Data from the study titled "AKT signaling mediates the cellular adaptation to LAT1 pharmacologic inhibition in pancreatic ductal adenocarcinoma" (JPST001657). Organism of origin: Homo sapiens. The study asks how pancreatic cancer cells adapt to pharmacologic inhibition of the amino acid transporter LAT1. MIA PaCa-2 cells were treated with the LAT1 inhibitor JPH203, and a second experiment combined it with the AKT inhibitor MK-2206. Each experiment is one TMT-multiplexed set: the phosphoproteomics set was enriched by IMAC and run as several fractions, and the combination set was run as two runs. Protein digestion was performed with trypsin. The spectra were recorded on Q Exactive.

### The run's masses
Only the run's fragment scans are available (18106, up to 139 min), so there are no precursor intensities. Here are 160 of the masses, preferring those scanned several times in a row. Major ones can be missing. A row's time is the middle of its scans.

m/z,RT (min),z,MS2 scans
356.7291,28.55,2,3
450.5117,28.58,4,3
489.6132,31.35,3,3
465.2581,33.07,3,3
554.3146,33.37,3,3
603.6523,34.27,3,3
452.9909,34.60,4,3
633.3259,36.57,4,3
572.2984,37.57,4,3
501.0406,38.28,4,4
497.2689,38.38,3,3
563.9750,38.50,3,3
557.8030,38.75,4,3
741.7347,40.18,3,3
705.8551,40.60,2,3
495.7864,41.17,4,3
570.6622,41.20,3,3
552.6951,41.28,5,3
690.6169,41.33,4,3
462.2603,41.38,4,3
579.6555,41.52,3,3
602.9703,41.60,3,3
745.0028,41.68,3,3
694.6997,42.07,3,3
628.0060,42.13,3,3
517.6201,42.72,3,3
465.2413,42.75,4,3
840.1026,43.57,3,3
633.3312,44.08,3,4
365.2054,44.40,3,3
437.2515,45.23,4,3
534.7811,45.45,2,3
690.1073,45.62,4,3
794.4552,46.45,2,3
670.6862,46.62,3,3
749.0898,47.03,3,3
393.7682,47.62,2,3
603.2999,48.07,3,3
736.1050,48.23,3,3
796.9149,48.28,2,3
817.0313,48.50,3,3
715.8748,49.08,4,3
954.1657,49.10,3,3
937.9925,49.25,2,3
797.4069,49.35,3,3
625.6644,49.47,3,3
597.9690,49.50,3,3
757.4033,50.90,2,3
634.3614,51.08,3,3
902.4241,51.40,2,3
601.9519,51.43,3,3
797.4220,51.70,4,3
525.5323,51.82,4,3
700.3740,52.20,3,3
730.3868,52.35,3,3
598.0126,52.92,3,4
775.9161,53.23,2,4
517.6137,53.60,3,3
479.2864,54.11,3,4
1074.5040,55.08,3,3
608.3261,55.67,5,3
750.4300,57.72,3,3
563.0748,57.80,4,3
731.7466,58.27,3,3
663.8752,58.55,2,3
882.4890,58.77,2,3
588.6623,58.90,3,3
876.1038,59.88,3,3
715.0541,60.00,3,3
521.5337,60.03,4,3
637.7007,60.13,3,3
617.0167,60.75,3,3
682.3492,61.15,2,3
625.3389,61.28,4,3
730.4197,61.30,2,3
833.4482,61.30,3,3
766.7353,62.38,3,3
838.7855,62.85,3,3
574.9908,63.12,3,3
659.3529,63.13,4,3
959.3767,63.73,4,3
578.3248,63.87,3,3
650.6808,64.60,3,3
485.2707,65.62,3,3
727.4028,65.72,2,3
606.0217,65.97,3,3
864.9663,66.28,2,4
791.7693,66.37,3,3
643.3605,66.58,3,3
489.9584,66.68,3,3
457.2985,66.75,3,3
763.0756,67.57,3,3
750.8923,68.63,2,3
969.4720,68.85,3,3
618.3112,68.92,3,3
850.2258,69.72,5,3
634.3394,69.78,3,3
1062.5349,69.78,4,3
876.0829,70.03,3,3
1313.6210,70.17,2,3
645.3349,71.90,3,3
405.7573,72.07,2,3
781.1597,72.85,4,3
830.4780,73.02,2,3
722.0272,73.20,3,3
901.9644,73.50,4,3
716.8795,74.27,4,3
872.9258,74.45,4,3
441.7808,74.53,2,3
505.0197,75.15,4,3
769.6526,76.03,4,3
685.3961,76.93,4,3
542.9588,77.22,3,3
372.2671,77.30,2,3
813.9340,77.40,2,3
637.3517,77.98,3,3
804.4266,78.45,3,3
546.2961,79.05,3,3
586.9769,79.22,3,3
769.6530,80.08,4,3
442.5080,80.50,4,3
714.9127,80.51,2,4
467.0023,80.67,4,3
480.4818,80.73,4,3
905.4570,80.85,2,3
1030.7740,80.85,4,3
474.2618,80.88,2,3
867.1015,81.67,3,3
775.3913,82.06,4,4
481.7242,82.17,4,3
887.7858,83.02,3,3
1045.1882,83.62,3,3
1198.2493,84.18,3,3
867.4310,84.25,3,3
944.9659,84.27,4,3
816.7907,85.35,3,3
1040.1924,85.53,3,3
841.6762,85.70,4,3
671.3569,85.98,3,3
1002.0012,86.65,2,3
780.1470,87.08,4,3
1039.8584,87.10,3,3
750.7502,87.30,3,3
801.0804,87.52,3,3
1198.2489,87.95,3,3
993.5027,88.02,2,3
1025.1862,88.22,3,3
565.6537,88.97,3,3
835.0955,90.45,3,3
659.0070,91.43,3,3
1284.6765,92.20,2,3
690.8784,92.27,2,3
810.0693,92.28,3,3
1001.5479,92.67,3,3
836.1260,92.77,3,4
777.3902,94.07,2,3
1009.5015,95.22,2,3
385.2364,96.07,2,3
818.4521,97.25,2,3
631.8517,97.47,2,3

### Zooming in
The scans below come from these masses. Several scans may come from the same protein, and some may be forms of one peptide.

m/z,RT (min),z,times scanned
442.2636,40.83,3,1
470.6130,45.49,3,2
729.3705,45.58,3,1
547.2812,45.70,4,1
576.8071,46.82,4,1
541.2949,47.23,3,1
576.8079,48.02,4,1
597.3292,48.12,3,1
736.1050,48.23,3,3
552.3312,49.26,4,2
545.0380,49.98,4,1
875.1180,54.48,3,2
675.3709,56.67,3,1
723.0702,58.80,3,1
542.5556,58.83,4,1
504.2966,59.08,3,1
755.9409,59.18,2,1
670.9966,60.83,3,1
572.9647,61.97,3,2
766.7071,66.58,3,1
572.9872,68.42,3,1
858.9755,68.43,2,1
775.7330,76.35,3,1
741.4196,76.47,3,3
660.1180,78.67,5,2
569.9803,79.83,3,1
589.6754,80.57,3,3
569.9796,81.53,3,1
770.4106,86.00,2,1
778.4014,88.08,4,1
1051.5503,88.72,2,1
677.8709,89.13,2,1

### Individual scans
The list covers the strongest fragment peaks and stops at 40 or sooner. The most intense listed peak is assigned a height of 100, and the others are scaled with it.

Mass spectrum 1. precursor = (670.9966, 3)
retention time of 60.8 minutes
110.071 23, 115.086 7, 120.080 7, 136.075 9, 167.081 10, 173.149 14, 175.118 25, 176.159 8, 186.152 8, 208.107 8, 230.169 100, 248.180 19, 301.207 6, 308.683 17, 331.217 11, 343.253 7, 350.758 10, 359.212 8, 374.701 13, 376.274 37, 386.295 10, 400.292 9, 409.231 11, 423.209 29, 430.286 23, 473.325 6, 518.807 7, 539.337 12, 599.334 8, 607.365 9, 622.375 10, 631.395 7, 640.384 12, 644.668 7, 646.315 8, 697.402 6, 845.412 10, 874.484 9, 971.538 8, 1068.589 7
Top candidate: (+229.16)-ETRC(+57.02)S(+79.97)PPSFTYK(+229.16) (confidence 0.99)
Peak assignments:
* 120.080 = imm(F)
* 136.075 = imm(Y)
* 230.169 = whole tag
* 308.683 = b3++
* 331.217 = a1
* 359.212 = b1
* 376.274 = y1
* 423.209 = b5-H3PO4++
* 539.337 = y2
* 599.334 = b3-NH3
* 622.375 = y3-H2O
* 640.384 = y3
* 845.412 = b5-H3PO4
* 874.484 = y5
* 971.538 = y6
* 1068.589 = y7

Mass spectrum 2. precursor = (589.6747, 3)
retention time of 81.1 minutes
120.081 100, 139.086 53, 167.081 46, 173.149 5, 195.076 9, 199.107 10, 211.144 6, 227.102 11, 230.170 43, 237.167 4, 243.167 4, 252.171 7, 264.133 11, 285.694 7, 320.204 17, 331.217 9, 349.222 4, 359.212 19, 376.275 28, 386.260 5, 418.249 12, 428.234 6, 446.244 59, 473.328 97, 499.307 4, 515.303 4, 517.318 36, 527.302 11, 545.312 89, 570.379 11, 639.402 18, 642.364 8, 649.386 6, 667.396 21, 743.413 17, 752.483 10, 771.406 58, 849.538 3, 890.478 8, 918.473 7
Top candidate: (+229.16)-ESVPEFPLS(-18.01)PPK(+229.16) (confidence 0.90)
Peak assignments:
* 120.081 = imm(F)
* 139.086 = internal S(-18.01)P-CO
* 167.081 = internal S(-18.01)P
* 199.107 = internal PE-CO
* 211.144 = internal PL
* 227.102 = internal PE
* 230.170 = whole tag
* 237.167 = y2++
* 264.133 = internal S(-18.01)PP
* 285.694 = y3++
* 320.204 = y4++
* 331.217 = a1
* 359.212 = b1
* 376.275 = y1
* 418.249 = a2
* 428.234 = b2-H2O
* 446.244 = b2
* 473.328 = y2
* 517.318 = a3
* 527.302 = b3-H2O
* 545.312 = b3
* 570.379 = y3
* 639.402 = y4
* 642.364 = b4
* 743.413 = a5
* 752.483 = y5
* 771.406 = b5
* 849.538 = y6
* 890.478 = a6
* 918.473 = b6

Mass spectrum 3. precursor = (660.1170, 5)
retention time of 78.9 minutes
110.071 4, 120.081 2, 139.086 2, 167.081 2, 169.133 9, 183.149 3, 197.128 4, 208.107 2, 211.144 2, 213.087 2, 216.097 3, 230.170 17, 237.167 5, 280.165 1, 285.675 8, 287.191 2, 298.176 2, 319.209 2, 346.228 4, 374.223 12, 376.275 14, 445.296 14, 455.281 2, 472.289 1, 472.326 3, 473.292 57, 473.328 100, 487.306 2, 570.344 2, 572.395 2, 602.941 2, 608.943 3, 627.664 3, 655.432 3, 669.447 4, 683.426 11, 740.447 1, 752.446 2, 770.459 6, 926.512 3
Top candidate: unassigned

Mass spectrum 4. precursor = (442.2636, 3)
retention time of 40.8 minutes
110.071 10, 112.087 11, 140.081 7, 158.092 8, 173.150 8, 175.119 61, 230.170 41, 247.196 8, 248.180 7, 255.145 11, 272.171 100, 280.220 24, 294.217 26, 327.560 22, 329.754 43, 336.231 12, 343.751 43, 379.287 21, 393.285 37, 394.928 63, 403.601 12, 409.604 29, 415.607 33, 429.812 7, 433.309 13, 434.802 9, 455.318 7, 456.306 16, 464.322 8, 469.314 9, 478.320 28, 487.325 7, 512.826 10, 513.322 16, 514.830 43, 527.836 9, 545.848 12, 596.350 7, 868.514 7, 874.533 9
Top candidate: (+229.16)-K(+229.16)VVTS(+79.97)PR (confidence 0.80); or (+229.16)-K(+229.16)VVT(+79.97)SPR (confidence 0.20)
The peaks do not settle the modification site.
Peak assignments, taking the likeliest candidate:
* 112.087 = imm(R-NH3)
* 158.092 = y1-NH3
* 175.119 = y1
* 230.170 = whole tag
* 255.145 = y2-NH3
* 272.171 = y2
* 294.217 = b1++
* 343.751 = b2++
* 393.285 = b3++
* 409.604 = precursor-H3PO4+++
* 434.802 = b4-H2O++
* 478.320 = b5-H3PO4++

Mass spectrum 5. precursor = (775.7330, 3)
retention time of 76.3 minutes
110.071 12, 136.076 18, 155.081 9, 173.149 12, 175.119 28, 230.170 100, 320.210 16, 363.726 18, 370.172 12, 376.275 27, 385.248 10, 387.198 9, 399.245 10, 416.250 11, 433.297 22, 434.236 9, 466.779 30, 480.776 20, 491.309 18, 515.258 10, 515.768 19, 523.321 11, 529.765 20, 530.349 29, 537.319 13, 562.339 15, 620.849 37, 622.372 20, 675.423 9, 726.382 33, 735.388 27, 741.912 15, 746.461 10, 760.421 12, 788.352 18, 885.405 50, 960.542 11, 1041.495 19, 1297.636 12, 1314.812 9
Top candidate: (+229.16)-ARLS(+79.97)SAYLLGVPGSEQPDR (confidence 0.85); or (+229.16)-ARLSS(+79.97)AYLLGVPGSEQPDR (confidence 0.10)
The peaks do not settle the modification site.
Peak assignments, taking the likeliest candidate:
* 136.076 = imm(Y)
* 175.119 = y1
* 230.170 = whole tag
* 320.210 = b4-H3PO4++
* 363.726 = b5-H3PO4++
* 370.172 = y3-NH3
* 387.198 = y3
* 399.245 = b6-H3PO4++
* 480.776 = b7-H3PO4++
* 515.258 = y4
* 529.765 = b7++
* 537.319 = b8-H3PO4++
* 622.372 = b10-H3PO4++
* 760.421 = b12-H2O++
* 788.352 = y7
* 885.405 = y8
* 960.542 = b7-H3PO4
* 1041.495 = y10

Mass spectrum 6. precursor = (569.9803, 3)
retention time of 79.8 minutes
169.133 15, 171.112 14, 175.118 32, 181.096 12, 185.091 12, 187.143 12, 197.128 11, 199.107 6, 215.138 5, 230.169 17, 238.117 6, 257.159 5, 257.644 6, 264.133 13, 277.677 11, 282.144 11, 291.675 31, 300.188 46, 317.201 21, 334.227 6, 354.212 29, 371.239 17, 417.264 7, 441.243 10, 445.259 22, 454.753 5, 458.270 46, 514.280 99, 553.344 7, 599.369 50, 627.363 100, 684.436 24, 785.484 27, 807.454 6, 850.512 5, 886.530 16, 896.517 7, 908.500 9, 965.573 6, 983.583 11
Top candidate: (+229.16)-SQS(+79.97)LPTTLLSPVR (confidence 0.99)
Peak assignments:
* 169.133 = internal PV-CO
* 171.112 = internal PT-CO
* 175.118 = y1
* 181.096 = internal PT-H2O
* 185.091 = internal SP
* 187.143 = internal TL-CO
* 197.128 = internal PV
* 199.107 = internal PT
* 215.138 = internal TL
* 230.169 = whole tag
* 257.159 = y2-NH3
* 317.201 = b1
* 354.212 = y3-NH3
* 371.239 = y3
* 417.264 = a2
* 441.243 = y4-NH3
* 445.259 = b2
* 458.270 = y4
* 514.280 = b3-H3PO4
* 553.344 = y5-H2O
* 627.363 = b4-H3PO4
* 684.436 = y6
* 785.484 = y7
* 886.530 = y8
* 965.573 = y9-H2O
* 983.583 = y9

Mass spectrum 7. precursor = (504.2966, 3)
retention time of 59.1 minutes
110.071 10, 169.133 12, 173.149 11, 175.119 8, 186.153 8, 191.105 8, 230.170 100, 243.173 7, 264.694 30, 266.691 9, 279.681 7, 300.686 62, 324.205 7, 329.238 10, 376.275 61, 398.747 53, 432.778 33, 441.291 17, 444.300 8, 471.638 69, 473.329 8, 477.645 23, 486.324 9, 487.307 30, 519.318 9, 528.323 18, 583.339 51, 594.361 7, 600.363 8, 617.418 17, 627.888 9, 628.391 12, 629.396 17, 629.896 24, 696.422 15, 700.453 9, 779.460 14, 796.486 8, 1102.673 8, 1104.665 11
Top candidate: (+229.16)-VRDLT(+79.97)IQK(+229.16) (confidence 0.99)
Peak assignments:
* 230.170 = whole tag
* 243.173 = b2++
* 300.686 = b3++
* 329.238 = b1
* 376.275 = y1
* 398.747 = b5-H3PO4++
* 471.638 = precursor-H3PO4+++
* 486.324 = y2-H2O
* 487.307 = y2-NH3
* 519.318 = b7-H3PO4++
* 583.339 = b3-NH3
* 600.363 = b3
* 617.418 = y3
* 696.422 = b4-NH3
* 700.453 = y4-H3PO4
* 796.486 = b5-H3PO4

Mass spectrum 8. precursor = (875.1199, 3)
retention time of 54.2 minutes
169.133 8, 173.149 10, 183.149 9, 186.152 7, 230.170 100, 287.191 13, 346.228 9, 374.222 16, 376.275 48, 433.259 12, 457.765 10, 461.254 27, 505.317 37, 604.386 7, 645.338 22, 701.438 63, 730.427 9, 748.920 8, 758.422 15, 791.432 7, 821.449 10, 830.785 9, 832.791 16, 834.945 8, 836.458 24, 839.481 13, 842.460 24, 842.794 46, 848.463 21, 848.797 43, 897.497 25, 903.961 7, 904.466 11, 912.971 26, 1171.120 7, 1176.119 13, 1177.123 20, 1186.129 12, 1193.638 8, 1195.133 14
Top candidate: (+229.16)-GSSPSIRPIQGSQGSSS(+79.97)PVEK(+229.16) (confidence 0.85); or (+229.16)-GSSPSIRPIQGSQGSS(+79.97)SPVEK(+229.16) (confidence 0.10)
The peaks do not settle the modification site.
Peak assignments, taking the likeliest candidate:
* 230.170 = whole tag
* 287.191 = b1
* 346.228 = a2
* 374.222 = b2
* 376.275 = y1
* 433.259 = a3
* 457.765 = b7++
* 461.254 = b3
* 505.317 = y2
* 604.386 = y3
* 645.338 = b5
* 701.438 = y4
* 730.427 = a6
* 758.422 = b6
* 791.432 = b14++
* 834.945 = b15++
* 842.460 = precursor-H3PO4+++
* 842.794 = precursor-H3PO4+++ iso1
* 897.497 = b7-NH3
* 912.971 = b17-H3PO4++

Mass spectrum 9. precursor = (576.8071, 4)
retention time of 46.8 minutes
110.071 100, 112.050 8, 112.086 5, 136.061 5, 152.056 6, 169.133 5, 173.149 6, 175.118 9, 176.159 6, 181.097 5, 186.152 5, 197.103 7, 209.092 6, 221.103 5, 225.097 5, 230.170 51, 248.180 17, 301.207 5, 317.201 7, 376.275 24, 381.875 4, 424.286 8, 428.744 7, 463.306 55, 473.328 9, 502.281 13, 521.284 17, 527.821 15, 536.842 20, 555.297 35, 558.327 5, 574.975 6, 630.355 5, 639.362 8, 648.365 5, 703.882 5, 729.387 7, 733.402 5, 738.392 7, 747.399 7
Top candidate: (+229.16)-SANPTRPSS(+79.97)PVTSHISK(+229.16) (confidence 0.80); or (+229.16)-SANPTRPS(+79.97)SPVTSHISK(+229.16) (confidence 0.15)
The peaks do not settle the modification site.
Peak assignments, taking the likeliest candidate:
* 110.071 = imm(H)
* 112.086 = imm(R-NH3)
* 197.103 = internal SH-CO
* 225.097 = internal SH
* 230.170 = whole tag
* 317.201 = b1
* 376.275 = y1
* 428.744 = b6++
* 463.306 = y2
* 502.281 = b3
* 555.297 = b9-H3PO4++
* 703.882 = b12-H3PO4++
* 747.399 = b13-H3PO4++

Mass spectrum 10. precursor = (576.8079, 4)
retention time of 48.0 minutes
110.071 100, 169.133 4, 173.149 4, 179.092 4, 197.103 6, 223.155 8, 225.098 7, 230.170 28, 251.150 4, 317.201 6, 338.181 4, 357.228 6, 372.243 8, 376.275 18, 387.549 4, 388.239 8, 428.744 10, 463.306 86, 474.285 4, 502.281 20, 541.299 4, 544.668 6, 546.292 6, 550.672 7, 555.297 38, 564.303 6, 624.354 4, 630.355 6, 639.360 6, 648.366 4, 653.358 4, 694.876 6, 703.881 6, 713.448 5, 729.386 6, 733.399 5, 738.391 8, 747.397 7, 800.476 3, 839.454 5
Top candidate: (+229.16)-SANPTRPSS(+79.97)PVTSHISK(+229.16) (confidence 0.85); or (+229.16)-SANPTRPS(+79.97)SPVTSHISK(+229.16) (confidence 0.10)
The peaks do not settle the modification site.
Peak assignments, taking the likeliest candidate:
* 110.071 = imm(H)
* 197.103 = internal SH-CO
* 223.155 = y2-H2O++
* 225.098 = internal SH
* 230.170 = whole tag
* 251.150 = internal HI
* 317.201 = b1
* 338.181 = internal SHI
* 357.228 = y4++
* 376.275 = y1
* 388.239 = b2
* 428.744 = b6++
* 463.306 = y2
* 474.285 = a3
* 502.281 = b3
* 555.297 = b9-H3PO4++
* 653.358 = b11-H3PO4++
* 703.881 = b12-H3PO4++
* 713.448 = y4
* 747.397 = b13-H3PO4++
* 800.476 = y5
* 839.454 = b6-NH3

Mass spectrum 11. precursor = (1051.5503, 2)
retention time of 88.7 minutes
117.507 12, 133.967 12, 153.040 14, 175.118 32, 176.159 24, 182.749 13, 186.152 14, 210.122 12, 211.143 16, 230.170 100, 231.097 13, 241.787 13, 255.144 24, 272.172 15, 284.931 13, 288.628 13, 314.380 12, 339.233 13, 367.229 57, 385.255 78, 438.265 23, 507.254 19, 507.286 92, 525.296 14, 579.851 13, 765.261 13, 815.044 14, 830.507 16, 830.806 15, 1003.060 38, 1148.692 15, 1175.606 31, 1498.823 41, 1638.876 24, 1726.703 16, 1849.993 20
Top candidate: (+229.16)-HAS(+79.97)PILPITEFSDIPR (confidence 0.35); or (+229.16)-HASPILPITEFS(+79.97)DIPR (confidence 0.30); or (+229.16)-HASPILPIT(+79.97)EFSDIPR (confidence 0.25)
The peaks do not settle the modification site.
Peak assignments, taking the likeliest candidate:
* 175.118 = y1
* 230.170 = whole tag
* 255.144 = y2-NH3
* 272.172 = y2
* 339.233 = a1
* 367.229 = b1
* 385.255 = y3
* 438.265 = b2
* 507.286 = b3-H3PO4
* 830.507 = b6-H3PO4

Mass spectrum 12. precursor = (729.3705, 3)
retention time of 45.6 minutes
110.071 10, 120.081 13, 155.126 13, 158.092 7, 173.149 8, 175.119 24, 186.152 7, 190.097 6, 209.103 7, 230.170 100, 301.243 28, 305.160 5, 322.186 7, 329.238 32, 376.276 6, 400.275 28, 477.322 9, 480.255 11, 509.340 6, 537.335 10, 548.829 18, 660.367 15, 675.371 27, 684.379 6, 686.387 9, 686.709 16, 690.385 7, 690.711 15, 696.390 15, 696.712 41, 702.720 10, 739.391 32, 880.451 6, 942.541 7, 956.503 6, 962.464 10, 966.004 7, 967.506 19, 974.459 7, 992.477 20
Top candidate: (+229.16)-VAHSDK(+229.16)PGS(+79.97)TSTASFR (confidence 0.50); or (+229.16)-VAHSDK(+229.16)PGSTS(+79.97)TASFR (confidence 0.20); or (+229.16)-VAHSDK(+229.16)PGST(+79.97)STASFR (confidence 0.15); or (+229.16)-VAHSDK(+229.16)PGSTST(+79.97)ASFR (confidence 0.15)
The peaks do not settle the modification site.
Peak assignments, taking the likeliest candidate:
* 110.071 = imm(H)
* 120.081 = imm(F)
* 158.092 = y1-NH3
* 175.119 = y1
* 209.103 = internal AH
* 230.170 = whole tag
* 301.243 = a1
* 305.160 = y2-NH3
* 322.186 = y2
* 329.238 = b1
* 400.275 = b2
* 480.255 = y4
* 509.340 = a3
* 537.335 = b3
* 548.829 = b6++
* 675.371 = y11-H3PO4++
* 696.712 = precursor-H3PO4+++
* 739.391 = b5
* 992.477 = y10-H3PO4

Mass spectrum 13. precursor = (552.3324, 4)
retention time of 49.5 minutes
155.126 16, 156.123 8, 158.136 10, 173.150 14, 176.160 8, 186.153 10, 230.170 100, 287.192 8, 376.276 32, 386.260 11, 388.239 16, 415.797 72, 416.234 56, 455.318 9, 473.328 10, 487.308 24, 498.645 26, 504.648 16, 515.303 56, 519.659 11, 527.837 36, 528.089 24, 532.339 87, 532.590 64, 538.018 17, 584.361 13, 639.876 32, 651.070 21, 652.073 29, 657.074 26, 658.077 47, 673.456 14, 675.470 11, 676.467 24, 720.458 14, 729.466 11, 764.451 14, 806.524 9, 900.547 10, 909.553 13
Top candidate: (+229.16)-GEVPPK(+229.16)ET(+79.97)PK(+229.16)K(+229.16) (confidence 0.98)
Peak assignments:
* 230.170 = whole tag
* 287.192 = b1
* 376.276 = y1
* 388.239 = a2
* 415.797 = y3++
* 416.234 = b2
* 487.308 = a3
* 515.303 = b3
* 527.837 = precursor-H3PO4++++
* 528.089 = precursor-H3PO4++++ iso1
* 584.361 = internal PK(+229.16)E
* 639.876 = b8-H3PO4++

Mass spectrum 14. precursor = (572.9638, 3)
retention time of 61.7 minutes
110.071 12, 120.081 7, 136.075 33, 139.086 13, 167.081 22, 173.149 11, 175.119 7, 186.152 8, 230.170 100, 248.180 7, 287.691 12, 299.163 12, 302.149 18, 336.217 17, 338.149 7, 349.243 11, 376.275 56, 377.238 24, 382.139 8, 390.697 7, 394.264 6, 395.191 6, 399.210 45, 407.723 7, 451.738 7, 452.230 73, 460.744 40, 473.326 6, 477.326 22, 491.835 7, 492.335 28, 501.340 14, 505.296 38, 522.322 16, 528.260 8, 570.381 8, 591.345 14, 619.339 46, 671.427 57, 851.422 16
Top candidate: (+229.16)-FQNYS(+79.97)PPPTK(+229.16) (confidence 0.99)
Peak assignments:
* 120.081 = imm(F)
* 136.075 = imm(Y)
* 230.170 = whole tag
* 287.691 = y3++
* 336.217 = y4++
* 349.243 = a1
* 376.275 = y1
* 377.238 = b1
* 477.326 = y2
* 505.296 = b2
* 591.345 = a3
* 619.339 = b3
* 671.427 = y4
* 851.422 = b5-H3PO4

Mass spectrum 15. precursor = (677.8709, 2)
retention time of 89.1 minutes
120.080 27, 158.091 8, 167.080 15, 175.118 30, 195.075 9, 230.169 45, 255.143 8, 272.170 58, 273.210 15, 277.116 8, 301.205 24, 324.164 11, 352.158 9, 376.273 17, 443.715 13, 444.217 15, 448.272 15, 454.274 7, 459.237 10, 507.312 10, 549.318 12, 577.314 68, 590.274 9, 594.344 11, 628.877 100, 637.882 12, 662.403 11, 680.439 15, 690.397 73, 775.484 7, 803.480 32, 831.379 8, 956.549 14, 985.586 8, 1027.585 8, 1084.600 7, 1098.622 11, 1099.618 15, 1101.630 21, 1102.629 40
Top candidate: (+229.16)-AFELILS(+79.97)PR (confidence 0.99)
Peak assignments:
* 120.080 = imm(F)
* 158.091 = y1-NH3
* 175.118 = y1
* 230.169 = whole tag
* 255.143 = y2-NH3
* 272.170 = y2
* 273.210 = a1
* 277.116 = internal FE
* 301.205 = b1
* 324.164 = y5-H2O++
* 448.272 = b2
* 454.274 = y4-H3PO4
* 549.318 = a3
* 577.314 = b3
* 628.877 = precursor-H3PO4++
* 662.403 = a4
* 680.439 = y6-H3PO4
* 690.397 = b4
* 775.484 = a5
* 803.480 = b5
* 956.549 = y8-H3PO4
* 985.586 = b7-H3PO4

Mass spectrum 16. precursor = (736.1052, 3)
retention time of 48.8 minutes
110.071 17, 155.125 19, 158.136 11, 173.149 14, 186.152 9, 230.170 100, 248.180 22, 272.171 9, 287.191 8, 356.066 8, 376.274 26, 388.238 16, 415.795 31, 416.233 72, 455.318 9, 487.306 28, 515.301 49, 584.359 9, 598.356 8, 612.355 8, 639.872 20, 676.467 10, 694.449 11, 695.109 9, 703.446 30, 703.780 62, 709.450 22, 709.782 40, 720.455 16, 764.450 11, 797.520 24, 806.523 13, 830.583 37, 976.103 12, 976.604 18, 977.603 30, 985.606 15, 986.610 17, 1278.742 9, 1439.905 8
Same neutral mass as scan 13, in a different charge state. Recurring here: that scan's b1, b2, b3, y1 and y3++.
Top candidate: (+229.16)-GEVPPK(+229.16)ET(+79.97)PK(+229.16)K(+229.16) (confidence 0.99)
Peak assignments:
* 230.170 = whole tag
* 287.191 = b1
* 376.274 = y1
* 388.238 = a2
* 415.795 = y3++
* 416.233 = b2
* 455.318 = internal PK(+229.16)
* 487.306 = a3
* 515.301 = b3
* 584.359 = a4
* 598.356 = b7++
* 612.355 = b4
* 639.872 = b8-H3PO4++
* 703.446 = precursor-H3PO4+++
* 703.780 = precursor-H3PO4+++ iso1
* 797.520 = y8-H3PO4++
* 830.583 = y3
* 1278.742 = b8-H3PO4

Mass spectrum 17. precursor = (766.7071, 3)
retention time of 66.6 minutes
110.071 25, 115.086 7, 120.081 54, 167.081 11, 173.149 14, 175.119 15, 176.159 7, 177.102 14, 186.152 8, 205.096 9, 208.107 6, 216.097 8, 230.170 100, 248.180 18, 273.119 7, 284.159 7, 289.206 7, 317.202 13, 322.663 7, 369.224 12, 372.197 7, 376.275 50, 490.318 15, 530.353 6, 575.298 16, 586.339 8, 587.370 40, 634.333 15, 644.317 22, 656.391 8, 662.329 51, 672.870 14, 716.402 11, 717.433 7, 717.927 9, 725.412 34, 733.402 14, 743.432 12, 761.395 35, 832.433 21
Top candidate: (+229.16)-EESSVTSEENNFENPK(+229.16) (confidence 0.45)
Peak assignments:
* 120.081 = imm(F)
* 230.170 = whole tag
* 376.275 = y1
* 575.298 = b3
* 587.370 = y3
* 644.317 = b4-H2O
* 662.329 = b4
* 716.402 = y4
* 761.395 = b5

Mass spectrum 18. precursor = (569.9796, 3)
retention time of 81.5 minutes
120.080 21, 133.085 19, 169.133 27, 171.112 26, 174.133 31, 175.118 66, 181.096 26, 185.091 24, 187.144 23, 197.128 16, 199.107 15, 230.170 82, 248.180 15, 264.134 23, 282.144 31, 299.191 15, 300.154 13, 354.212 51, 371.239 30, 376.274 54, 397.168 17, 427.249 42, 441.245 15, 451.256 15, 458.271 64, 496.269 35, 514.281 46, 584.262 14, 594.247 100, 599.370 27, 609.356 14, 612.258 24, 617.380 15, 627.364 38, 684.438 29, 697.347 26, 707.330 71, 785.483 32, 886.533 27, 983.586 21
The same precursor as scan 6, but 2 min later. A modification may sit on another residue here, which would move the fragments between the two sites. Shared peaks include that scan's y1, y3, y4, y6, y7, y8 and y9.
Top candidate: (+229.16)-S(+79.97)QSLPTTLLSPVR (confidence 0.99)
Peak assignments:
* 169.133 = internal PV-CO
* 171.112 = internal PT-CO
* 175.118 = y1
* 181.096 = internal PT-H2O
* 185.091 = internal SP
* 197.128 = internal PV
* 199.107 = internal PT
* 230.170 = whole tag
* 282.144 = internal PTT-H2O
* 300.154 = internal PTT
* 354.212 = y3-NH3
* 371.239 = y3
* 397.168 = b1
* 427.249 = b2-H3PO4
* 441.245 = y4-NH3
* 458.271 = y4
* 514.281 = b3-H3PO4
* 584.262 = a3
* 594.247 = b3-H2O
* 612.258 = b3
* 627.364 = b4-H3PO4
* 684.438 = y6
* 707.330 = b4-H2O
* 785.483 = y7
* 886.533 = y8
* 983.586 = y9

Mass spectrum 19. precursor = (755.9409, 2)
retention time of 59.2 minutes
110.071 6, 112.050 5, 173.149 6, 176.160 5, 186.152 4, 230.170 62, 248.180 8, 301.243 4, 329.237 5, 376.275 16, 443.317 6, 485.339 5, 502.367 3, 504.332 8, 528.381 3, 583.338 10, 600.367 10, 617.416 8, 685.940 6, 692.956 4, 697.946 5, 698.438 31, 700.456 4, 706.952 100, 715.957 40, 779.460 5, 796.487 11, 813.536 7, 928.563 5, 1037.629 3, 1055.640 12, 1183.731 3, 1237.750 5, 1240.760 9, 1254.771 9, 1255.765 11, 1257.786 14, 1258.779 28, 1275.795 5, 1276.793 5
Same neutral mass as scan 7, in a different charge state and at about the same time. Shared peaks include scan 7's b1, b3, y1 and y3.
Top candidate: (+229.16)-VRDLT(+79.97)IQK(+229.16) (confidence 0.99)
Peak assignments:
* 230.170 = whole tag
* 301.243 = a1
* 329.237 = b1
* 376.275 = y1
* 485.339 = b2
* 504.332 = y2
* 583.338 = b3-NH3
* 600.367 = b3
* 617.416 = y3
* 700.456 = y4-H3PO4
* 706.952 = precursor-H3PO4++
* 796.487 = b5-H3PO4
* 813.536 = y5-H3PO4
* 928.563 = y6-H3PO4
* 1037.629 = b7-H3PO4

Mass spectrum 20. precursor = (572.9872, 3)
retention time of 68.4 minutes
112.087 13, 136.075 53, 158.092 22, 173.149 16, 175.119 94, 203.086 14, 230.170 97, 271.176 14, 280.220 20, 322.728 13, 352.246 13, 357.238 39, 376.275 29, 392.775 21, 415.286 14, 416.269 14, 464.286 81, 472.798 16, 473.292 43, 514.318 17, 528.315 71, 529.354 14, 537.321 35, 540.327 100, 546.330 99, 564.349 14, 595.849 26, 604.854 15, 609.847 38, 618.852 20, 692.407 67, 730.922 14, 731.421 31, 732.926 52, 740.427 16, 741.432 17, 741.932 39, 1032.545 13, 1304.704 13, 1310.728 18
Top candidate: (+229.16)-K(+229.16)GS(+79.97)VDQYLLR (confidence 0.99)
Peak assignments:
* 112.087 = imm(R-NH3)
* 136.075 = imm(Y)
* 158.092 = y1-NH3
* 175.119 = y1
* 230.170 = whole tag
* 271.176 = y2-NH3
* 322.728 = b2++
* 357.238 = b3-H3PO4++
* 464.286 = b5-H3PO4++
* 528.315 = b6-H3PO4++
* 540.327 = precursor-H3PO4+++
* 564.349 = y4
* 609.847 = b7-H3PO4++
* 692.407 = y5
* 1032.545 = y9-H3PO4

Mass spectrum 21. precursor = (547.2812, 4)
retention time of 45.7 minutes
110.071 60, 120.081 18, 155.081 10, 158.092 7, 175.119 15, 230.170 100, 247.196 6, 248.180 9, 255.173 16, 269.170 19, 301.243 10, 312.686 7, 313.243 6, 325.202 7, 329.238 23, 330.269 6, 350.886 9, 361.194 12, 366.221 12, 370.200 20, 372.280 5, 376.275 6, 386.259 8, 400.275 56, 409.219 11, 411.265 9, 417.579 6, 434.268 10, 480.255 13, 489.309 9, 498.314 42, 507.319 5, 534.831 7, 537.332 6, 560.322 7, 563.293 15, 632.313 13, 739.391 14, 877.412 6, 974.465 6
Top candidate: (+229.16)-VAHSDK(+229.16)PGSTST(+79.97)ASFR (confidence 0.80); or (+229.16)-VAHSDK(+229.16)PGSTS(+79.97)TASFR (confidence 0.10); or (+229.16)-VAHSDK(+229.16)PGS(+79.97)TSTASFR (confidence 0.05); or (+229.16)-VAHSDK(+229.16)PGST(+79.97)STASFR (confidence 0.05)
The peaks do not settle the modification site.
Peak assignments, taking the likeliest candidate:
* 110.071 = imm(H)
* 120.081 = imm(F)
* 155.081 = internal PG
* 158.092 = y1-NH3
* 175.119 = y1
* 230.170 = whole tag
* 269.170 = b3++
* 301.243 = a1
* 312.686 = b4++
* 329.238 = b1
* 361.194 = b5-H2O++
* 366.221 = b6+++
* 370.200 = b5++
* 372.280 = a2
* 400.275 = b2
* 409.219 = y3
* 417.579 = b8+++
* 480.255 = y4
* 537.332 = b3
* 560.322 = internal SDK(+229.16)
* 563.293 = y5-H3PO4
* 739.391 = b5

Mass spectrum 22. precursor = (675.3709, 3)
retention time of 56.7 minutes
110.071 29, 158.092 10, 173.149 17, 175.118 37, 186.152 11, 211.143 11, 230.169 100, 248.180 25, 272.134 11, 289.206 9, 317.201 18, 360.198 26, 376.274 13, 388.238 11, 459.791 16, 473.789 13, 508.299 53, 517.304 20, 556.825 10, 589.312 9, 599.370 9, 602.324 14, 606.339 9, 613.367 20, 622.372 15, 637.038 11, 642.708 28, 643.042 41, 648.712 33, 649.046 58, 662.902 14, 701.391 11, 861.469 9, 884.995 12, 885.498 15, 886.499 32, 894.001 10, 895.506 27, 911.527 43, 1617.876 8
Top candidate: (+229.16)-SASNK(+229.16)S(+79.97)PLVLEANR (confidence 0.99)
Peak assignments:
* 158.092 = y1-NH3
* 175.118 = y1
* 230.169 = whole tag
* 272.134 = y2-NH3
* 289.206 = a1
* 317.201 = b1
* 360.198 = y3
* 388.238 = b2
* 473.789 = b5++
* 508.299 = b6-H3PO4++
* 556.825 = b7-H3PO4++
* 589.312 = b4
* 602.324 = y5
* 613.367 = b8-H3PO4++
* 642.708 = precursor-H3PO4+++
* 643.042 = precursor-H3PO4+++ iso1
* 662.902 = b9-H3PO4++
* 701.391 = y6
* 911.527 = y8

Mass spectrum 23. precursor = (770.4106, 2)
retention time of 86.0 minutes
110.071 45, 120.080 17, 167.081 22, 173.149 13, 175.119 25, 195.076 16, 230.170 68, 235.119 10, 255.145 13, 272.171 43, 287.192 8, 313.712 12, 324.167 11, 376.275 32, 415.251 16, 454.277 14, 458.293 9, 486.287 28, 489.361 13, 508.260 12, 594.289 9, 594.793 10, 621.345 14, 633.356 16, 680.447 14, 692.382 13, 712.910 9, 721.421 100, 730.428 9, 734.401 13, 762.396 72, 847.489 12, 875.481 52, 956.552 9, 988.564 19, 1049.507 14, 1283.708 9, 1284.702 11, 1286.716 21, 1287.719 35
Against scan 15, this peptide measures about 185.08 Da heavier. Recurring here: scan 15's y1 and y2. Shifted by that mass: that scan's b1 to 486.287 (b3 here), b2 to 633.356 (b4 here), b3 to 762.396 (b5 here), b4 to 875.481 (b6 here), b5 to 988.564 (b7 here).
Top candidate: (+229.16)-GQAFELILS(+79.97)PR (confidence 0.99)
Peak assignments:
* 120.080 = imm(F)
* 175.119 = y1
* 230.170 = whole tag
* 255.145 = y2-NH3
* 272.171 = y2
* 287.192 = b1
* 324.167 = y5-H2O++
* 415.251 = b2
* 454.277 = y4-H3PO4
* 458.293 = a3
* 486.287 = b3
* 633.356 = b4
* 680.447 = y6-H3PO4
* 721.421 = precursor-H3PO4++
* 734.401 = a5
* 762.396 = b5
* 847.489 = a6
* 875.481 = b6
* 956.552 = y8-H3PO4
* 988.564 = b7

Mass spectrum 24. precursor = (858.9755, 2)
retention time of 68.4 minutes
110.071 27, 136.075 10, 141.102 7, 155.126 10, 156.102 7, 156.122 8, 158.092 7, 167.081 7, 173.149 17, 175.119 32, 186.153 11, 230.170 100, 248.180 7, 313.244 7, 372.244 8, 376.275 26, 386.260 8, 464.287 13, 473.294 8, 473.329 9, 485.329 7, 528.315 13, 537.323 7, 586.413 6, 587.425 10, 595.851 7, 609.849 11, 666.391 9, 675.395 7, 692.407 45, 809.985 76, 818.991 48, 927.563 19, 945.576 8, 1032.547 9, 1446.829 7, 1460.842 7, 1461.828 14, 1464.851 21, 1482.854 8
Top candidate: (+229.16)-K(+229.16)GS(+79.97)VDQYLLR (confidence 0.99)
Peak assignments:
* 136.075 = imm(Y)
* 158.092 = y1-NH3
* 175.119 = y1
* 230.170 = whole tag
* 464.287 = b5-H3PO4++
* 528.315 = b6-H3PO4++
* 587.425 = b1
* 609.849 = b7-H3PO4++
* 666.391 = b8-H3PO4++
* 675.395 = y5-NH3
* 692.407 = y5
* 809.985 = precursor-H3PO4++
* 927.563 = b5-H3PO4
* 1032.547 = y9-H3PO4

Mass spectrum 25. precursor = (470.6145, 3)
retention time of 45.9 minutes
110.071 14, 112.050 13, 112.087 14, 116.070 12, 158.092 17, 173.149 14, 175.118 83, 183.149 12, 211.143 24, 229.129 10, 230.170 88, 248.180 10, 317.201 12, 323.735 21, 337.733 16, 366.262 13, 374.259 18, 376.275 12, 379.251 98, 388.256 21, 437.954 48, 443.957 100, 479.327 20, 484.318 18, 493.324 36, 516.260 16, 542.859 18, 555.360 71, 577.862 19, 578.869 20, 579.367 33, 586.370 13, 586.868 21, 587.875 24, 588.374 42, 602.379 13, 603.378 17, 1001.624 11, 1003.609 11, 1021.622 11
Top candidate: (+229.16)-SK(+229.16)T(+79.97)PLVAR (confidence 0.99)
Peak assignments:
* 112.087 = imm(R-NH3)
* 158.092 = y1-NH3
* 175.118 = y1
* 229.129 = y2-NH3
* 230.170 = whole tag
* 317.201 = b1
* 337.733 = b2++
* 379.251 = b3-H3PO4++
* 437.954 = precursor-H3PO4+++
* 484.318 = b5-H3PO4++
* 555.360 = y5

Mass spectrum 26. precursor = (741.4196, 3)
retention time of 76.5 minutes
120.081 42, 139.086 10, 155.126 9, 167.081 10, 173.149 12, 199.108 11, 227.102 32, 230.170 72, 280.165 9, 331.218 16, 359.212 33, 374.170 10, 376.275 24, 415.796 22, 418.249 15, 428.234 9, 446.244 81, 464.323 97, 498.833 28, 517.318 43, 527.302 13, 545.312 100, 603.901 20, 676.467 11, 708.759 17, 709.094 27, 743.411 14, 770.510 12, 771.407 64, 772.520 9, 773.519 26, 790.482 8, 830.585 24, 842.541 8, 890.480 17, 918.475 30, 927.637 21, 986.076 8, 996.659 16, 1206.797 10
Against scan 2, the neutral mass is about 455.23 Da heavier. The peaks in common include that scan's b1, b2, b3, b5, b6 and y1.
Top candidate: (+229.16)-ESVPEFPLS(+79.97)PPK(+229.16)K(+229.16) (confidence 0.99)
Peak assignments:
* 120.081 = imm(F)
* 199.108 = internal PE-CO
* 227.102 = internal PE
* 230.170 = whole tag
* 331.218 = a1
* 359.212 = b1
* 374.170 = internal PEF
* 376.275 = y1
* 415.796 = y3++
* 418.249 = a2
* 428.234 = b2-H2O
* 446.244 = b2
* 464.323 = y4++
* 498.833 = y5-H3PO4++
* 517.318 = a3
* 527.302 = b3-H2O
* 545.312 = b3
* 603.901 = y7-H3PO4++
* 708.759 = precursor-H3PO4+++
* 709.094 = precursor-H3PO4+++ iso1
* 743.411 = a5
* 771.407 = b5
* 790.482 = y10-H3PO4++
* 830.585 = y3
* 890.480 = a6
* 918.475 = b6
* 927.637 = y4
* 996.659 = y5-H3PO4
* 1206.797 = y7-H3PO4

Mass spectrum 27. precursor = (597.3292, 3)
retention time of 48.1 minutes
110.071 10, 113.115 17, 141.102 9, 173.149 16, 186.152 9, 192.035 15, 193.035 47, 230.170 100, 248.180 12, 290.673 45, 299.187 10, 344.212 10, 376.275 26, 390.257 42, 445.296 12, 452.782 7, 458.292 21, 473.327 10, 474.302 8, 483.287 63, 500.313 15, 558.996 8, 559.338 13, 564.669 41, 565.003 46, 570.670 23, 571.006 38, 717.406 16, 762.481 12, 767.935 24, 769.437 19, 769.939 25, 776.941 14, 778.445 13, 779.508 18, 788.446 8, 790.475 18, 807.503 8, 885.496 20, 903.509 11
Top candidate: (+229.16)-NRPPLPAGTNS(+79.97)K(+229.16) (confidence 0.95)
Peak assignments:
* 230.170 = whole tag
* 290.673 = b3-NH3++
* 299.187 = b3++
* 344.212 = b1
* 376.275 = y1
* 445.296 = y2-H3PO4
* 452.782 = b6++
* 483.287 = b2-NH3
* 500.313 = b2
* 559.338 = y3-H3PO4
* 564.669 = precursor-H3PO4+++
* 565.003 = precursor-H3PO4+++ iso1
* 717.406 = y5-H3PO4
* 779.508 = a5
* 788.446 = y6-H3PO4
* 790.475 = b5-NH3
* 807.503 = b5
* 885.496 = y7-H3PO4

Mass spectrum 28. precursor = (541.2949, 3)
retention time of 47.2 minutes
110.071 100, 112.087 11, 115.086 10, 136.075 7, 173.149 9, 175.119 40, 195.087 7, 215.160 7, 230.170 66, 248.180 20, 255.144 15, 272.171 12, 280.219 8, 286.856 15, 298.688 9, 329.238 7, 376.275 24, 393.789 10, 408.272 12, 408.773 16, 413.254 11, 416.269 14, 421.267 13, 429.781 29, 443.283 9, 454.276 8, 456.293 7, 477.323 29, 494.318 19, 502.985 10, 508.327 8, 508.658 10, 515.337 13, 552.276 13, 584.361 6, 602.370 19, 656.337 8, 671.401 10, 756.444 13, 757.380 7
Top candidate: (+229.16)-VSVSAT(+79.97)PGHTK(+229.16) (confidence 0.98)
Peak assignments:
* 110.071 = imm(H)
* 230.170 = whole tag
* 298.688 = y3-H2O++
* 329.238 = b1
* 376.275 = y1
* 416.269 = b2
* 477.323 = y2
* 515.337 = b3
* 584.361 = b4-H2O
* 602.370 = b4
* 671.401 = y4
* 756.444 = b6-H3PO4

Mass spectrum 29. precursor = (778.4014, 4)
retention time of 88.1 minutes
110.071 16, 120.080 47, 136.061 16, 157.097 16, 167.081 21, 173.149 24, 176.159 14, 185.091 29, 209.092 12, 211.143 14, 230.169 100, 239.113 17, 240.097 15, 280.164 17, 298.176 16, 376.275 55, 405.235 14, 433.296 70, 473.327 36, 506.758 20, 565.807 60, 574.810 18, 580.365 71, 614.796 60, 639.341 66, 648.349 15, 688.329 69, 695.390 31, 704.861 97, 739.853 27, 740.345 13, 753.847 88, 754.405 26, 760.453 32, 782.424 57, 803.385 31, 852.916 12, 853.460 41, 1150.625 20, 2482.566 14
Top candidate: (+229.16)-S(+79.97)K(+229.16)EETDFMVVQQPSLASDFGK(+229.16) (confidence 0.90); or (+229.16)-SK(+229.16)EET(+79.97)DFMVVQQPSLASDFGK(+229.16) (confidence 0.10)
The peaks do not settle the modification site.
Peak assignments, taking the likeliest candidate:
* 120.080 = imm(F)
* 157.097 = internal PS-CO
* 167.081 = internal PS-H2O
* 185.091 = internal PS
* 230.169 = whole tag
* 280.164 = internal PSL-H2O
* 298.176 = internal PSL
* 376.275 = y1
* 433.296 = y2
* 506.758 = b4++
* 565.807 = b6-H3PO4++
* 580.365 = y3
* 614.796 = b6++
* 639.341 = b7-H3PO4++
* 688.329 = b7++
* 695.390 = y4
* 704.861 = b8-H3PO4++
* 753.847 = b8++
* 782.424 = y5
* 803.385 = b9++
* 852.916 = b10++
* 853.460 = y6
* 1150.625 = y9

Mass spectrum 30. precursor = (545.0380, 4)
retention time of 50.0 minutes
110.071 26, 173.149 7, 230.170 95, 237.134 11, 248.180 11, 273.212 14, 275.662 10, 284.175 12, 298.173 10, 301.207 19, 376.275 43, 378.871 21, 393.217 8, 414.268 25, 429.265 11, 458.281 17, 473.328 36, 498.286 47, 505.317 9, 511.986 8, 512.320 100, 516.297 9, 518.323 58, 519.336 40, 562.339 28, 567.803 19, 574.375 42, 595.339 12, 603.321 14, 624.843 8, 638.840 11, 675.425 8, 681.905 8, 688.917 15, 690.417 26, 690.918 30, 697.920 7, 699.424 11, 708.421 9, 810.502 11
Top candidate: (+229.16)-IDHYRHT(+79.97)AAQLGEK(+229.16) (confidence 0.99)
Peak assignments:
* 110.071 = imm(H)
* 230.170 = whole tag
* 298.173 = b3++
* 376.275 = y1
* 458.281 = b2
* 505.317 = y2
* 562.339 = y3
* 567.803 = b7-H3PO4++
* 595.339 = b3
* 603.321 = b8-H3PO4++
* 638.840 = b9-H3PO4++
* 675.425 = y4

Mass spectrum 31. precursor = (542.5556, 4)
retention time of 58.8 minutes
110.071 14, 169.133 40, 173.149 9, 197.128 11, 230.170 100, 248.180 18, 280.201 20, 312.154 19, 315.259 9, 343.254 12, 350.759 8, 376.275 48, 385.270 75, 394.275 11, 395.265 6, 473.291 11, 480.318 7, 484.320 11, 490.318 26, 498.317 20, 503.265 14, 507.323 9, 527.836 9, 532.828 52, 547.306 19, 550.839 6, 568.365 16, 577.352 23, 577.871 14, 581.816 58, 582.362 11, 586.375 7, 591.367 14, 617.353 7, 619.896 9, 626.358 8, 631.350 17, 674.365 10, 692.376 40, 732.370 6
Top candidate: (+229.16)-IK(+229.16)S(+79.97)PESVPVDSNK(+229.16) (confidence 0.95)
Peak assignments:
* 169.133 = internal VP-CO
* 197.128 = internal VP
* 230.170 = whole tag
* 312.154 = internal PVD
* 315.259 = a1
* 343.254 = b1
* 350.759 = b2++
* 376.275 = y1
* 385.270 = b3-H3PO4++
* 473.291 = y2-NH3
* 490.318 = y2
* 498.317 = b5-H3PO4++
* 547.306 = b5++
* 577.352 = y3
* 581.816 = b6-H2O++
* 591.367 = b7-H3PO4++
* 631.350 = b7-H2O++
* 674.365 = y4-H2O
* 692.376 = y4

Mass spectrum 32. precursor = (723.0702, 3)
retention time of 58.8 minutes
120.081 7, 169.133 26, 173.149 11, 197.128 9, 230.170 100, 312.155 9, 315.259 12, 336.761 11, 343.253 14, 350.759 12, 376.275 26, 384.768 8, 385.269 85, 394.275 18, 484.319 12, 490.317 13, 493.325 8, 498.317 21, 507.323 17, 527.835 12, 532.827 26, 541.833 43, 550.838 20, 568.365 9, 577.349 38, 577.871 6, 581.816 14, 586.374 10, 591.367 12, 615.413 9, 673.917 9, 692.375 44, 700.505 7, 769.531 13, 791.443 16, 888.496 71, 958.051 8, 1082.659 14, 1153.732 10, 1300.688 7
Same neutral mass as scan 31, in a different charge state and at about the same time. The peaks in common include that scan's b1, b2++, y1, y2, y3 and y4.
Top candidate: (+229.16)-IK(+229.16)S(+79.97)PESVPVDSNK(+229.16) (confidence 0.95)
Peak assignments:
* 169.133 = internal VP-CO
* 197.128 = internal VP
* 230.170 = whole tag
* 312.155 = internal PVD
* 315.259 = a1
* 343.253 = b1
* 350.759 = b2++
* 376.275 = y1
* 385.269 = b3-H3PO4++
* 490.317 = y2
* 498.317 = b5-H3PO4++
* 541.833 = b6-H3PO4++
* 577.349 = y3
* 581.816 = b6-H2O++
* 591.367 = b7-H3PO4++
* 692.375 = y4
* 700.505 = b2
* 769.531 = b3-H3PO4
* 791.443 = y5
* 888.496 = y6
* 1082.659 = b6-H3PO4
* 1300.688 = y10

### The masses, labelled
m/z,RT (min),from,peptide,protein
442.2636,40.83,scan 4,(+229.16)-K(+229.16)VVTS(+79.97)PR (site uncertain),ATAD5
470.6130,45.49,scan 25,(+229.16)-SK(+229.16)T(+79.97)PLVAR,ITPRID2
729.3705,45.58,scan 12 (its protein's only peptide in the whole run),(+229.16)-VAHSDK(+229.16)PGS(+79.97)TSTASFR (site uncertain),VAPA (rests on one peptide)
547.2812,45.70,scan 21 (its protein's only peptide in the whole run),(+229.16)-VAHSDK(+229.16)PGSTST(+79.97)ASFR (site uncertain),VAPA (rests on one peptide)
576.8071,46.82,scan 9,(+229.16)-SANPTRPSS(+79.97)PVTSHISK(+229.16) (site uncertain),BAP1
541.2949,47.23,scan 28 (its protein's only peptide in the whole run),(+229.16)-VSVSAT(+79.97)PGHTK(+229.16),LSG1 (rests on one peptide)
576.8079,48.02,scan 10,(+229.16)-SANPTRPSS(+79.97)PVTSHISK(+229.16) (site uncertain),BAP1
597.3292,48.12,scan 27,(+229.16)-NRPPLPAGTNS(+79.97)K(+229.16),TMPO
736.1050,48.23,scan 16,(+229.16)-GEVPPK(+229.16)ET(+79.97)PK(+229.16)K(+229.16),MARCKSL1
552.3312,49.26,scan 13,(+229.16)-GEVPPK(+229.16)ET(+79.97)PK(+229.16)K(+229.16),MARCKSL1
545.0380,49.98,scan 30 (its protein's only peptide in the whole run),(+229.16)-IDHYRHT(+79.97)AAQLGEK(+229.16),SLC12A2 (rests on one peptide)
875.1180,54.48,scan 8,(+229.16)-GSSPSIRPIQGSQGSSS(+79.97)PVEK(+229.16) (site uncertain),BAP1
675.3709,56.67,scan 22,(+229.16)-SASNK(+229.16)S(+79.97)PLVLEANR,BAP1
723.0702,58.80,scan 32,(+229.16)-IK(+229.16)S(+79.97)PESVPVDSNK(+229.16),ATAD5
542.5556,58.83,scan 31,(+229.16)-IK(+229.16)S(+79.97)PESVPVDSNK(+229.16),ATAD5
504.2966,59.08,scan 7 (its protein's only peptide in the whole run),(+229.16)-VRDLT(+79.97)IQK(+229.16),DARS1 (rests on one peptide)
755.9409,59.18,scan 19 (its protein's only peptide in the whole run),(+229.16)-VRDLT(+79.97)IQK(+229.16),DARS1 (rests on one peptide)
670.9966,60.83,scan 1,(+229.16)-ETRC(+57.02)S(+79.97)PPSFTYK(+229.16),ITPRID2
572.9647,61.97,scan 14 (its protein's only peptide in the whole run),(+229.16)-FQNYS(+79.97)PPPTK(+229.16),SH3RF2 (rests on one peptide)
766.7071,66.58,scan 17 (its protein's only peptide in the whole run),(+229.16)-EESSVTSEENNFENPK(+229.16) (only a guess),"PPP1R3A, if the peptide is right (rests on one peptide)"
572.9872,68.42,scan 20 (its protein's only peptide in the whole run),(+229.16)-K(+229.16)GS(+79.97)VDQYLLR,RNF169 (rests on one peptide)
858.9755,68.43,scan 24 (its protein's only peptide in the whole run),(+229.16)-K(+229.16)GS(+79.97)VDQYLLR,RNF169 (rests on one peptide)
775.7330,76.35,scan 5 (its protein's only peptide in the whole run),(+229.16)-ARLS(+79.97)SAYLLGVPGSEQPDR (site uncertain),ARAP1 (rests on one peptide)
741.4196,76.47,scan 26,(+229.16)-ESVPEFPLS(+79.97)PPK(+229.16)K(+229.16),STMN1
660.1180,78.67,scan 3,unassigned,-
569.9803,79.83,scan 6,(+229.16)-SQS(+79.97)LPTTLLSPVR,ITPRID2
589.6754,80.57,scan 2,(+229.16)-ESVPEFPLS(-18.01)PPK(+229.16),STMN1
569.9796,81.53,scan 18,(+229.16)-S(+79.97)QSLPTTLLSPVR,ITPRID2
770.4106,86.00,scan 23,(+229.16)-GQAFELILS(+79.97)PR,STMN1
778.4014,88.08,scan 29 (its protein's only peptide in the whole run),(+229.16)-S(+79.97)K(+229.16)EETDFMVVQQPSLASDFGK(+229.16) (site uncertain),SOCS6 (rests on one peptide)
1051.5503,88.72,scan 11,(+229.16)-HAS(+79.97)PILPITEFSDIPR (site uncertain),TMPO
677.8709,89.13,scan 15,(+229.16)-AFELILS(+79.97)PR,STMN1

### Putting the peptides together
- Scans 1, 6, 18 and 25: 3 peptides of Protein ITPRID2 (ITPRID2, P28290). These scans cover residues 737-749, 763-774 and 1138-1145 of its 1259 residues.
- Scans 2, 15, 23 and 26: 4 peptides of Stathmin (STMN1, P16949). These scans cover residues 17-27 and 30-42 of its 149 residues.
- Scans 4, 31 and 32: 2 peptides of ATPase family AAA domain-containing protein 5 (ATAD5, Q96QE3). These scans cover residues 84-96 and 1210-1216 of its 1844 residues.
- Scans 8, 9, 10 and 22: 3 peptides of Ubiquitin carboxyl-terminal hydrolase BAP1 (BAP1, Q92560). These scans cover residues 287-300, 513-529 and 581-601 of its 729 residues.
- Scans 11 and 27: 2 peptides of Lamina-associated polypeptide 2, isoforms beta/gamma (TMPO, P42167). These scans cover residues 49-60 and 304-319 of its 454 residues.